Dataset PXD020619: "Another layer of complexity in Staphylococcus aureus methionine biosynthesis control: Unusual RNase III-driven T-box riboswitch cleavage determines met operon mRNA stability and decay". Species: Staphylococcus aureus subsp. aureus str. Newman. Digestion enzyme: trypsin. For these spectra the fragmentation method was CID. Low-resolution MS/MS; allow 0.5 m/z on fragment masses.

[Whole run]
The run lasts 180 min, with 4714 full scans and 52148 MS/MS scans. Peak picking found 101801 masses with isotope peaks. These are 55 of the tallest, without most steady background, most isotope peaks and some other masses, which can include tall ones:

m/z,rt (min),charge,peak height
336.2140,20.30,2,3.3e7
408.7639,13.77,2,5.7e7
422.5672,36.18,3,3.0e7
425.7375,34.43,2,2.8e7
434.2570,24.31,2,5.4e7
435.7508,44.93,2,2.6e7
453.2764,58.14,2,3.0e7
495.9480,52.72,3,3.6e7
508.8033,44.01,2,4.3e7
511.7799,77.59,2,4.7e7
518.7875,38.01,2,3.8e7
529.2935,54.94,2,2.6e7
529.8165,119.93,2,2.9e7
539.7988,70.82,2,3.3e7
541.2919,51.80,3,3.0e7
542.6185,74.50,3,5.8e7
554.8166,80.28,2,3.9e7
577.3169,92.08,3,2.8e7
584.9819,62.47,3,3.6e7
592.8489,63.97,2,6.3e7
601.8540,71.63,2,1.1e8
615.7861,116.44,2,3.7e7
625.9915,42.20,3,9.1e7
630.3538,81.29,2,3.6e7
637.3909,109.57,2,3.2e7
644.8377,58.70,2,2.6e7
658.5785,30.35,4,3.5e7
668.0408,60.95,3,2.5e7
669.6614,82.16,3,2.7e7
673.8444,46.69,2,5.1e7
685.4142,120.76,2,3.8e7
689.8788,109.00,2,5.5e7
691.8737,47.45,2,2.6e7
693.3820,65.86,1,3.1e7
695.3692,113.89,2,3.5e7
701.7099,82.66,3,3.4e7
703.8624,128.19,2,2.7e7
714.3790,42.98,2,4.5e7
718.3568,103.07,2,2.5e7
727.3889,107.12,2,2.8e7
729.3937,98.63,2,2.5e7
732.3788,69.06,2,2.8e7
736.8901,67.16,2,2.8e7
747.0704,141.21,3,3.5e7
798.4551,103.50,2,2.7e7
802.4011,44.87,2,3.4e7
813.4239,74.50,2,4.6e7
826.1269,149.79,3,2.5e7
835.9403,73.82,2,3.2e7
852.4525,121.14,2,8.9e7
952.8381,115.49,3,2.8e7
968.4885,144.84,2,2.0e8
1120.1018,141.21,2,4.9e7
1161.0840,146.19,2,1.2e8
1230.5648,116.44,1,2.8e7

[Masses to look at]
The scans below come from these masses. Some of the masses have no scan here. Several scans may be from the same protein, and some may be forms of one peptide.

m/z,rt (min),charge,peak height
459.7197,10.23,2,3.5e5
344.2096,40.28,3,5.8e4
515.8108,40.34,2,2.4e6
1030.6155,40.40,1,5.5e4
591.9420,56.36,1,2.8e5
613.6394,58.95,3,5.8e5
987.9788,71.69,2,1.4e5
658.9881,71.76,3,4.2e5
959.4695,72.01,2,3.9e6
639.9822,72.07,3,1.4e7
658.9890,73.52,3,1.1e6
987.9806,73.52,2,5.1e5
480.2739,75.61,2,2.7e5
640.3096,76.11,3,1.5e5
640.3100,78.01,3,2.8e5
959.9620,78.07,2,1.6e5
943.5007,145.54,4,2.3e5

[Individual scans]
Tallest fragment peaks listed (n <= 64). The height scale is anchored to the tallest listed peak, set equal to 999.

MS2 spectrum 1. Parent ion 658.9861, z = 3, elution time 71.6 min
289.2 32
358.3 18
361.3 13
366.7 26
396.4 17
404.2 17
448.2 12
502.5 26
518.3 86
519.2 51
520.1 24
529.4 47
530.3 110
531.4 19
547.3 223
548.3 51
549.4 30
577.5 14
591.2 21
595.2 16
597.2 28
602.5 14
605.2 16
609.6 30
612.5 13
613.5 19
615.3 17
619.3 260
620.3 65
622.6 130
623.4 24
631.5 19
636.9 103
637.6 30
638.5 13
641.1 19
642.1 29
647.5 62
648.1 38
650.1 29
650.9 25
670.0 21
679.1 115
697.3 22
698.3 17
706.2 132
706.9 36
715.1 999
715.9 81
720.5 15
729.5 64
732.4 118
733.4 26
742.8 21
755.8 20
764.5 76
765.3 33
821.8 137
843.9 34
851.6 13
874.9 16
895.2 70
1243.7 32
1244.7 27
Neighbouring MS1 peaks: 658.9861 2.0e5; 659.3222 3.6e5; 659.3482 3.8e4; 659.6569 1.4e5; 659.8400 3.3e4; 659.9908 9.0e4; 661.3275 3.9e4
Best match: ADFNVPLK[Carbamidomethyl]DGEITNDNR
Probability correct: 30%
Runners-up: ADFNVPLKDGE[Carbamidomethyl]ITNDNR 30%; ADFNVPLKD[Carbamidomethyl]GEITNDNR 15%
The fragments leave the site open.
From: Phosphoglycerate kinase (pgk, A6QF82), if the peptide is right
Assignments (first sequence):
289.2  y(2)
366.7  y(6)++
448.2  b(4)
518.3  y(4)
530.3  b(5)-NH3
531.4  b(5)-NH3 M+1
547.3  b(5)
548.3  b(5) M+1
619.3  y(5)
620.3  y(5) M+1
622.6  b(11)++
670.0  b(12)-H2O++
679.1  b(12)++
706.2  y(12)-H2O++ or y(12)-NH3++
715.1  y(12)++
732.4  y(6)
733.4  y(6) M+1
764.5  y(13)++
821.8  y(14)++
843.9  b(15)++
895.2  y(15)++
1243.7  b(11)
1244.7  b(11) M+1

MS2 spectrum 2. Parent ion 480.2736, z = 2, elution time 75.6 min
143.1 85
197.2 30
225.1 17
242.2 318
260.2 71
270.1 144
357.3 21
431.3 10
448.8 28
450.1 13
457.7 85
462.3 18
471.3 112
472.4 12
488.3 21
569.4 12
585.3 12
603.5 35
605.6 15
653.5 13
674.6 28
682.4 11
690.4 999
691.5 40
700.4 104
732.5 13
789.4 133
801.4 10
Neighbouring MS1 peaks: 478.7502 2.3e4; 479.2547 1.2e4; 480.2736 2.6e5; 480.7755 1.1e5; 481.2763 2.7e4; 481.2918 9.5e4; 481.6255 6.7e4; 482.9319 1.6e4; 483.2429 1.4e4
Best match: [Carbamidomethyl]-IVSDLDLK
Probability correct: 85%
Runners-up: n/a
From: Phosphoglycerate kinase (pgk, A6QF82)
Assignments:
143.1  a(1)
242.2  a(2)
260.2  y(2)
270.1  b(2)
488.3  y(4)
603.5  y(5)
690.4  y(6)
691.5  y(6) M+1
700.4  b(6)
789.4  y(7)

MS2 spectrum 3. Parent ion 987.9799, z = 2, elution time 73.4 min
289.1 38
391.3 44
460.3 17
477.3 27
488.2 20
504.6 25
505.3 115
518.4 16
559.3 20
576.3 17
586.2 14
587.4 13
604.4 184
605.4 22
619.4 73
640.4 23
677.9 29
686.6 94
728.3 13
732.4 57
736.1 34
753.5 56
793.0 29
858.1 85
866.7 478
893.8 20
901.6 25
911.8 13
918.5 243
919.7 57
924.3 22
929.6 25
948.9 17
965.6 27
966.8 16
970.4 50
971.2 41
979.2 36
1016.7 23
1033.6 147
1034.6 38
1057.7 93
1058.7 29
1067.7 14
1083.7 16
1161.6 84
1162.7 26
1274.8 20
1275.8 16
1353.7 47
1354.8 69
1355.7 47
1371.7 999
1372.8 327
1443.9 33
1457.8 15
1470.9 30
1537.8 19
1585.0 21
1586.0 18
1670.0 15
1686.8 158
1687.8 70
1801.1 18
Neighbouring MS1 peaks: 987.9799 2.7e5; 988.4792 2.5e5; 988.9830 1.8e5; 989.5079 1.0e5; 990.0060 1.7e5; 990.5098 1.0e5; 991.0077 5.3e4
Best match: [Carbamidomethyl]-ADFNVPLKDGEITNDNR
Probability correct: 65%
Runners-up: AD[Carbamidomethyl]FNVPLKDGEITNDNR 5%
The fragments leave the site open.
From: Phosphoglycerate kinase (pgk, A6QF82), if the peptide is right
Assignments (first sequence):
289.1  y(2)
391.3  b(3)
477.3  a(4)
488.2  b(4)-NH3
505.3  b(4)
518.4  y(4)
604.4  b(5)
605.4  b(5) M+1
619.4  y(5)
686.6  y(12)++
732.4  y(6)
736.1  y(13)++
793.0  y(14)++
866.7  y(15)++
901.6  y(8)-NH3
918.5  y(8)
924.3  y(16)++
979.2  parent-H2O++
1033.6  y(9)
1034.6  y(9) M+1
1057.7  b(9)
1058.7  b(9) M+1
1161.6  y(10)
1162.7  y(10) M+1
1274.8  y(11)
1275.8  y(11) M+1
1353.7  y(12)-H2O
1354.8  y(12)-NH3
1355.7  y(12)-NH3 M+1
1371.7  y(12)
1372.8  y(12) M+1
1457.8  b(13)
1470.9  y(13)
1585.0  y(14)
1586.0  y(14) M+1
1686.8  b(15)
1687.8  b(15) M+1

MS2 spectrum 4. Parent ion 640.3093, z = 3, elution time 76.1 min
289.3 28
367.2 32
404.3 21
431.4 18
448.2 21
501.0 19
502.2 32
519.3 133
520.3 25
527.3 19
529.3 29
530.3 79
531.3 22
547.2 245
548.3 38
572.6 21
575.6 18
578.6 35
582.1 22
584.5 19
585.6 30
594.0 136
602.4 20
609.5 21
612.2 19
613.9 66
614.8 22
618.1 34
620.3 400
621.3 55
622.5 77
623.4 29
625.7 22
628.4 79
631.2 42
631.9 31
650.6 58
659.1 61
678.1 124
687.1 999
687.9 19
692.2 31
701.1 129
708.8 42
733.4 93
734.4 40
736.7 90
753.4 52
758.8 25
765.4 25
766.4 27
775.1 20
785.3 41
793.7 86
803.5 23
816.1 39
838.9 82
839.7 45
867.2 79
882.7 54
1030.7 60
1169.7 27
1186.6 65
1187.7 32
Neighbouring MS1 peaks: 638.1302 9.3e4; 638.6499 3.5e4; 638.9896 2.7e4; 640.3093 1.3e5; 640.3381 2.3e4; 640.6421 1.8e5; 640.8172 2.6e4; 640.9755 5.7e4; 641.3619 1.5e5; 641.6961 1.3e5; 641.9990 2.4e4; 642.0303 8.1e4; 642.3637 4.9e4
Best match: ADFNVPLKDGEITN[Deamidated]DNR
Probability correct: 95%
Runners-up: n/a
From: Phosphoglycerate kinase (pgk, A6QF82)
Assignments:
289.3  y(2)
404.3  y(3)
448.2  b(4)
519.3  y(4)
530.3  b(5)-NH3
531.3  b(5)-NH3 M+1
547.2  b(5)
548.3  b(5) M+1
582.1  y(10)++
594.0  b(11)++
620.3  y(5)
621.3  y(5) M+1
650.6  b(12)++
678.1  y(12)-H2O++
687.1  y(12)++
701.1  b(13)++
733.4  y(6)
734.4  y(6) M+1
736.7  y(13)++
793.7  y(14)++
816.1  b(15)++
867.2  y(15)++
1186.6  b(11)
1187.7  b(11) M+1

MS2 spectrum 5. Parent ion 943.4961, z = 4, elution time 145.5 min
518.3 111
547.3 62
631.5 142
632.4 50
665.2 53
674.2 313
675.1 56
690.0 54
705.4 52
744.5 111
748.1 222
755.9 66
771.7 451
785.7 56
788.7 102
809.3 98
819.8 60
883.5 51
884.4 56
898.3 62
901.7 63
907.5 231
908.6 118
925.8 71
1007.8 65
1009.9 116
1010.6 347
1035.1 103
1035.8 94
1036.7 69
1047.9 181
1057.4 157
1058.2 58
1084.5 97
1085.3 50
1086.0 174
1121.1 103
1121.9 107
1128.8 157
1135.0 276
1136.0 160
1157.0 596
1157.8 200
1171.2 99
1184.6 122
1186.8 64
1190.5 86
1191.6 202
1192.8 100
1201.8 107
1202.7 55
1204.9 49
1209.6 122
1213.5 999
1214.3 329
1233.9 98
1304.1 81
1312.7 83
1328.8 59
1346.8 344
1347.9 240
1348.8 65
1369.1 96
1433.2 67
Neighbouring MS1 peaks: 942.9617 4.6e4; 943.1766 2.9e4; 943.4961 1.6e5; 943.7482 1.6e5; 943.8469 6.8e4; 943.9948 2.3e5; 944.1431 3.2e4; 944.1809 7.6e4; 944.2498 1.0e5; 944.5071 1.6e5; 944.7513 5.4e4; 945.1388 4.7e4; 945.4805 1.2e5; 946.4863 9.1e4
Best match: ADFNVPLKDGEITN[Deamidated]DNRIVQALPTIQYIIEQGGK
Probability correct: 45%
Runners-up: ADFNVPLKDGEITNDN[Deamidated]RIVQALPTIQYIIEQGGK 20%; ADFNVPLKDGEITNDNRIVQ[Deamidated]ALPTIQYIIEQGGK 10%; ADFN[Deamidated]VPLKDGEITNDNRIVQALPTIQYIIEQGGK 5%
The fragments leave the site open.
From: Phosphoglycerate kinase (pgk, A6QF82)
Assignments (first sequence):
518.3  y(5)
547.3  b(5)
631.5  y(6)
632.4  y(6) M+1
674.2  y(12)++
744.5  y(7)
748.1  b(20)+++
771.7  b(21)+++
809.3  b(22)+++
907.5  y(8)
908.6  y(8) M+1
1007.8  b(18)++
1009.9  b(27)+++
1047.9  b(28)+++ or b(19)-H2O++
1121.1  b(20)++
1128.8  y(20)++
1157.0  b(21)++
1171.2  b(31)+++
1213.5  b(22)++
1328.8  y(12)-H2O
1346.8  y(12)
1347.9  y(12) M+1
1369.1  b(25)++

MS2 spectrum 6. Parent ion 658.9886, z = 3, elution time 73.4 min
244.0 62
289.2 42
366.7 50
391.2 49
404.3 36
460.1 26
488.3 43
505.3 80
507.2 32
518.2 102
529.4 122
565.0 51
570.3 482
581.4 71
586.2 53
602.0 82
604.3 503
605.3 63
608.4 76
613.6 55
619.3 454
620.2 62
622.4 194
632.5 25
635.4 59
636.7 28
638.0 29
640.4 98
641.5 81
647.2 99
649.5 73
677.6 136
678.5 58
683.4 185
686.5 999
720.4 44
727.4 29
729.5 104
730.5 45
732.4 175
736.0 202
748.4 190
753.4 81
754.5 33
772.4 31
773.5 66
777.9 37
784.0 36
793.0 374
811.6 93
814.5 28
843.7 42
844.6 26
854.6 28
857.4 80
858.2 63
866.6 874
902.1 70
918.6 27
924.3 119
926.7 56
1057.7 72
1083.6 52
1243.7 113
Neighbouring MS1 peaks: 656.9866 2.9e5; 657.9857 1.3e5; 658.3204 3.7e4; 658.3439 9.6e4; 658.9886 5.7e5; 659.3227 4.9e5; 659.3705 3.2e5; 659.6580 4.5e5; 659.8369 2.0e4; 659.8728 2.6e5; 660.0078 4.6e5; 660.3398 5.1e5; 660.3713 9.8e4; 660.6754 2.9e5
Compared with scan 4, this peptide measures about 56.04 Da heavier. Shared peaks include scan 4's y(2) and y(3). Moved by the same mass, divided by the ion's charge: that scan's b(11)++ to 622.4, b(13)++ to 729.5.
Best match: [Carbamidomethyl]-ADFNVPLKDGEITNDNR
Probability correct: 65%
Runners-up: AD[Carbamidomethyl]FNVPLKDGEITNDNR 5%
The fragments leave the site open.
From: Phosphoglycerate kinase (pgk, A6QF82), if the peptide is right
Assignments (first sequence):
289.2  y(2)
366.7  y(6)++
391.2  b(3)
404.3  y(3)
488.3  b(4)-NH3
505.3  b(4)
518.2  y(4)
529.4  b(9)++
581.4  y(10)++
586.2  b(5)-H2O
604.3  b(5)
605.3  b(5) M+1
619.3  y(5)
620.2  y(5) M+1
622.4  b(11)++
638.0  y(11)++
683.4  b(6)-H2O
686.5  y(12)++
720.4  b(13)-H2O++
729.5  b(13)++
732.4  y(6)
736.0  y(13)++
784.0  y(14)-H2O++
793.0  y(14)++
814.5  b(7)
857.4  y(15)-H2O++
866.6  y(15)++
918.6  y(8)
924.3  y(16)++
1057.7  b(9)
1243.7  b(11)

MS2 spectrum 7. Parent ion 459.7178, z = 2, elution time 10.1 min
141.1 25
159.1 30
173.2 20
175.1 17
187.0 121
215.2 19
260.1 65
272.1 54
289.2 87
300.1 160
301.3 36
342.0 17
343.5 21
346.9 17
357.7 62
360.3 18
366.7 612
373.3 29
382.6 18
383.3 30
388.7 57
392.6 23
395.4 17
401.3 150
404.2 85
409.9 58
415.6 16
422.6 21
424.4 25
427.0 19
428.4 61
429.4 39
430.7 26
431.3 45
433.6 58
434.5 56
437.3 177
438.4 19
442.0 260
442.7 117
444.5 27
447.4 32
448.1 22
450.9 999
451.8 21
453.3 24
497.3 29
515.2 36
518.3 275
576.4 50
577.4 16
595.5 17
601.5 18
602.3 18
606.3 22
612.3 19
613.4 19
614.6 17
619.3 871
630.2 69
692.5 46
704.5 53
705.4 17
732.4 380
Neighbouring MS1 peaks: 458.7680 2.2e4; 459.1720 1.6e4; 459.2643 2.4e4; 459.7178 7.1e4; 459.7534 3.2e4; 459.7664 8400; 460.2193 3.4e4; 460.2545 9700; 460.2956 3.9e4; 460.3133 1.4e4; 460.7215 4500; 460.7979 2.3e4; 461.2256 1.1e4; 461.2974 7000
Compared with scan 4, the neutral mass is about 1000.49 Da lighter. The peaks in common include scan 4's y(2) and y(3). Shifted by that mass, divided by the ion's charge: scan 4's y(15)++ to 366.7 (y(6)++ here).
Best match: GEITNDNR
Probability correct: 99%
Runners-up: n/a
From: Phosphoglycerate kinase (pgk, A6QF82)
Assignments:
159.1  a(2)
187.0  b(2)
289.2  y(2)
300.1  b(3)
366.7  y(6)++
383.3  b(4)-H2O
401.3  b(4)
404.2  y(3)
450.9  parent-H2O++
497.3  b(5)-H2O
515.2  b(5)
518.3  y(4)
619.3  y(5)
630.2  b(6)
732.4  y(6)

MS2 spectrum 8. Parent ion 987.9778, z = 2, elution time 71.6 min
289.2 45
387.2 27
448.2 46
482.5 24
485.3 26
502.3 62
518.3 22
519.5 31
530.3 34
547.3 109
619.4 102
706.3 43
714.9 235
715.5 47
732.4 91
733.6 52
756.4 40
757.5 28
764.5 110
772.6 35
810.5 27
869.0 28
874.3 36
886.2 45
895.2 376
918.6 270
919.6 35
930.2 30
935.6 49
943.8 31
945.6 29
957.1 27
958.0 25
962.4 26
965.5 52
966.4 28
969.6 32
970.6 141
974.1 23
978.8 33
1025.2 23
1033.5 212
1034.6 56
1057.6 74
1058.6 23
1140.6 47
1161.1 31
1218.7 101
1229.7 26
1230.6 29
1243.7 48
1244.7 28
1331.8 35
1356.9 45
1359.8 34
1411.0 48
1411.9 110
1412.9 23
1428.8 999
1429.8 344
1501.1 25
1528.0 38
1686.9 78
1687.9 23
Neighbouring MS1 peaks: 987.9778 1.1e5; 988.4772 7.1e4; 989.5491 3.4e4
Relative to scan 4, this peptide measures about 56.03 Da heavier. The peaks in common include that scan's b(4), b(5) and y(2). Moved by the same mass, divided by the ion's charge: scan 4's y(12)++ to 714.9, y(13)++ to 764.5, y(15)++ to 895.2.
Best match: ADFNVPLK[Carbamidomethyl]DGEITNDNR
Probability correct: 85%
Runners-up: n/a
From: Phosphoglycerate kinase (pgk, A6QF82)
Assignments:
289.2  y(2)
387.2  y(3)-NH3
448.2  b(4)
518.3  y(4)
519.5  a(5)
530.3  b(5)-NH3
547.3  b(5)
619.4  y(5)
714.9  y(12)++
732.4  y(6)
733.6  y(6) M+1
757.5  b(7)
764.5  y(13)++
895.2  y(15)++
918.6  y(8)
919.6  y(8) M+1
1033.5  y(9)
1034.6  y(9) M+1
1057.6  b(9)
1058.6  b(9) M+1
1218.7  y(10)
1243.7  b(11)
1244.7  b(11) M+1
1331.8  y(11)
1411.9  y(12)-NH3
1412.9  y(12)-NH3 M+1
1428.8  y(12)
1429.8  y(12) M+1
1686.9  b(15)
1687.9  b(15) M+1

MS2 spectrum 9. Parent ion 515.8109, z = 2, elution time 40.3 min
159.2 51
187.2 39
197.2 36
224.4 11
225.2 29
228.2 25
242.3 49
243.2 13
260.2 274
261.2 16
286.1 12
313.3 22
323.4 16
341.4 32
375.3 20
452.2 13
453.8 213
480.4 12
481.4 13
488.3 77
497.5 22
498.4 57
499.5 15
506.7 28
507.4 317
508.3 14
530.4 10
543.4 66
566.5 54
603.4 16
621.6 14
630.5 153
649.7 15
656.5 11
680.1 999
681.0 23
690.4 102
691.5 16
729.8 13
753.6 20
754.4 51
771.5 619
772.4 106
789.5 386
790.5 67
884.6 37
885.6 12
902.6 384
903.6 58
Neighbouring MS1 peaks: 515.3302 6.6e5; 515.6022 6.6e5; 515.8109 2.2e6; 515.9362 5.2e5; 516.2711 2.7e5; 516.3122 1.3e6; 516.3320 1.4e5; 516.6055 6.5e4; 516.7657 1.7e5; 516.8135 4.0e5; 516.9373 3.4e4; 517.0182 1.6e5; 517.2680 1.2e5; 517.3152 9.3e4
Compared with scan 2, this peptide measures about 71.07 Da heavier. Recurring here: scan 2's y(2), y(4), y(6) and y(7). Shifted by that mass: scan 2's b(2) to 341.4 (b(3) here), b(6) to 771.5 (b(7) here).
Best match: KIVSDLDLK
Probability correct: 99%
Runners-up: n/a
From: Phosphoglycerate kinase (pgk, A6QF82)
Assignments:
225.2  b(2)-NH3
260.2  y(2)
313.3  a(3)
341.4  b(3)
375.3  y(3)
488.3  y(4)
543.4  b(5)
656.5  b(6)
690.4  y(6)
691.5  y(6) M+1
753.6  b(7)-H2O
754.4  b(7)-NH3
771.5  b(7)
789.5  y(7)
790.5  y(7) M+1
902.6  y(8)
903.6  y(8) M+1

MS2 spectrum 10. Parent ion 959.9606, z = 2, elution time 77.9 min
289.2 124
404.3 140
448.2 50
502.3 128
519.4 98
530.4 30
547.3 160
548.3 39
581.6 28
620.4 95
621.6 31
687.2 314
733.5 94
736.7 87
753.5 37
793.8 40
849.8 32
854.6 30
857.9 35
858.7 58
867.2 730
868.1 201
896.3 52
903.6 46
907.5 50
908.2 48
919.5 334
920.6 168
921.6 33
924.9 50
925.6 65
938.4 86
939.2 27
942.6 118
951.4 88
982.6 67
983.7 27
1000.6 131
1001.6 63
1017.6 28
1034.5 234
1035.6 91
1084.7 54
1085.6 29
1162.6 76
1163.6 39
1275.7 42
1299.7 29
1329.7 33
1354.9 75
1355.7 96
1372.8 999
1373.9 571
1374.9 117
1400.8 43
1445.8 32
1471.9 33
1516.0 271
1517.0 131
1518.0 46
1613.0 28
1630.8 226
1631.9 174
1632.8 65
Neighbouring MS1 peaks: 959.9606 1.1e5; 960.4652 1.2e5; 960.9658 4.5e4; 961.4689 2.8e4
The same neutral mass as scan 4, in a different charge state, but 2 min later. The peaks in common include that scan's y(2), y(3), y(4), y(5), y(6), y(12)++, y(13)++ and y(15)++.
Best match: ADFNVPLKDGEITN[Deamidated]DNR
Probability correct: 98%
Runners-up: n/a
From: Phosphoglycerate kinase (pgk, A6QF82)
Assignments:
289.2  y(2)
404.3  y(3)
448.2  b(4)
502.3  y(4)-NH3
519.4  y(4)
530.4  b(5)-NH3
547.3  b(5)
548.3  b(5) M+1
620.4  y(5)
621.6  y(5) M+1
687.2  y(12)++
733.5  y(6)
736.7  y(13)++
867.2  y(15)++
919.5  y(8)
920.6  y(8) M+1
951.4  parent-H2O++
982.6  b(9)-H2O
983.7  b(9)-H2O M+1
1000.6  b(9)
1001.6  b(9) M+1
1017.6  y(9)-NH3
1034.5  y(9)
1035.6  y(9) M+1
1162.6  y(10)
1163.6  y(10) M+1
1275.7  y(11)
1299.7  b(12)
1354.9  y(12)-H2O
1355.7  y(12)-NH3
1372.8  y(12)
1373.9  y(12) M+1
1400.8  b(13)
1471.9  y(13)
1516.0  b(14)
1517.0  b(14) M+1
1630.8  b(15)
1631.9  b(15) M+1

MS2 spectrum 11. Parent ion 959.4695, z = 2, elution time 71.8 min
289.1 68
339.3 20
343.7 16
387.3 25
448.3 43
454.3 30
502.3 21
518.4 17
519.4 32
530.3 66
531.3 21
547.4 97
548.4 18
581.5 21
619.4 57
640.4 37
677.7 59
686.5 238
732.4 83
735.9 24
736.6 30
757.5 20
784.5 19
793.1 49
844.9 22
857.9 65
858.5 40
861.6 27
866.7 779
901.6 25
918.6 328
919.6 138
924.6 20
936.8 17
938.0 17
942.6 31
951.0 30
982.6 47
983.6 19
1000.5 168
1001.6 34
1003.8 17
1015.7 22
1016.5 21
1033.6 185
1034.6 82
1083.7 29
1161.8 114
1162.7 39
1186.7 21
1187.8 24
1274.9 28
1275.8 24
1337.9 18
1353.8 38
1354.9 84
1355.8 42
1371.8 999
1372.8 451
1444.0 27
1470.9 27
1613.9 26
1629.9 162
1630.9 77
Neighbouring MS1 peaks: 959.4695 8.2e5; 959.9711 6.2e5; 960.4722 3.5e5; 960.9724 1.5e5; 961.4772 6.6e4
Against scan 8, the neutral mass is about 57.02 Da lighter. Recurring here: that scan's b(5), b(7), y(2), y(4), y(5), y(6), y(8) and y(9). Moved by the same mass: that scan's b(9) to 1000.5, b(11) to 1186.7, b(15) to 1629.9, y(10) to 1161.8, y(12) to 1371.8.
Best match: ADFNVPLKDGEITNDNR
Probability correct: 99%
Runners-up: n/a
From: Phosphoglycerate kinase (pgk, A6QF82)
Assignments:
289.1  y(2)
387.3  y(3)-NH3
448.3  b(4)
518.4  y(4)
519.4  a(5)
530.3  b(5)-NH3
531.3  b(5)-NH3 M+1
547.4  b(5)
548.4  b(5) M+1
581.5  y(10)++
619.4  y(5)
686.5  y(12)++
732.4  y(6)
757.5  b(7)
793.1  y(14)++
861.6  y(7)
866.7  y(15)++
901.6  y(8)-NH3
918.6  y(8)
919.6  y(8) M+1
982.6  b(9)-H2O
1000.5  b(9)
1001.6  b(9) M+1
1033.6  y(9)
1034.6  y(9) M+1
1161.8  y(10)
1162.7  y(10) M+1
1186.7  b(11)
1353.8  y(12)-H2O
1354.9  y(12)-NH3
1355.8  y(12)-NH3 M+1
1371.8  y(12)
1372.8  y(12) M+1
1470.9  y(13)
1629.9  b(15)
1630.9  b(15) M+1

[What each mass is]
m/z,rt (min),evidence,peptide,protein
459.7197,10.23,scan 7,GEITNDNR,pgk
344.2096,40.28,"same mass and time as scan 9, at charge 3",KIVSDLDLK,pgk
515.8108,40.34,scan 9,KIVSDLDLK,pgk
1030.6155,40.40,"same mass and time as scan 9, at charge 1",KIVSDLDLK,pgk
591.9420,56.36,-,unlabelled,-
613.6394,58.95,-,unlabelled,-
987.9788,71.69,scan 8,ADFNVPLK[Carbamidomethyl]DGEITNDNR,pgk
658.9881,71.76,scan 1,ADFNVPLK[Carbamidomethyl]DGEITNDNR (only a guess),"pgk, if the peptide is right"
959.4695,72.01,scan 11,ADFNVPLKDGEITNDNR,pgk
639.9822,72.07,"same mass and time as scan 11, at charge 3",ADFNVPLKDGEITNDNR,pgk
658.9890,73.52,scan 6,[Carbamidomethyl]-ADFNVPLKDGEITNDNR (uncertain),"pgk, if the peptide is right"
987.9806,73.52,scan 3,[Carbamidomethyl]-ADFNVPLKDGEITNDNR (uncertain),"pgk, if the peptide is right"
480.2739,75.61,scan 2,[Carbamidomethyl]-IVSDLDLK,pgk
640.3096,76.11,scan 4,ADFNVPLKDGEITN[Deamidated]DNR,pgk
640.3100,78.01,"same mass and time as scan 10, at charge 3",ADFNVPLKDGEITN[Deamidated]DNR,pgk
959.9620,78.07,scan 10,ADFNVPLKDGEITN[Deamidated]DNR,pgk
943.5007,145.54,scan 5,ADFNVPLKDGEITN[Deamidated]DNRIVQALPTIQYIIEQGGK (site uncertain),pgk

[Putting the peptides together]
- Scans 2, 4, 5, 7, 8, 9, 10 and 11: 5 peptides of Phosphoglycerate kinase (pgk, A6QF82). These scans cover residues 4-12 and 20-53 of its 396 residues. Scans 1, 3 and 6 may belong here too.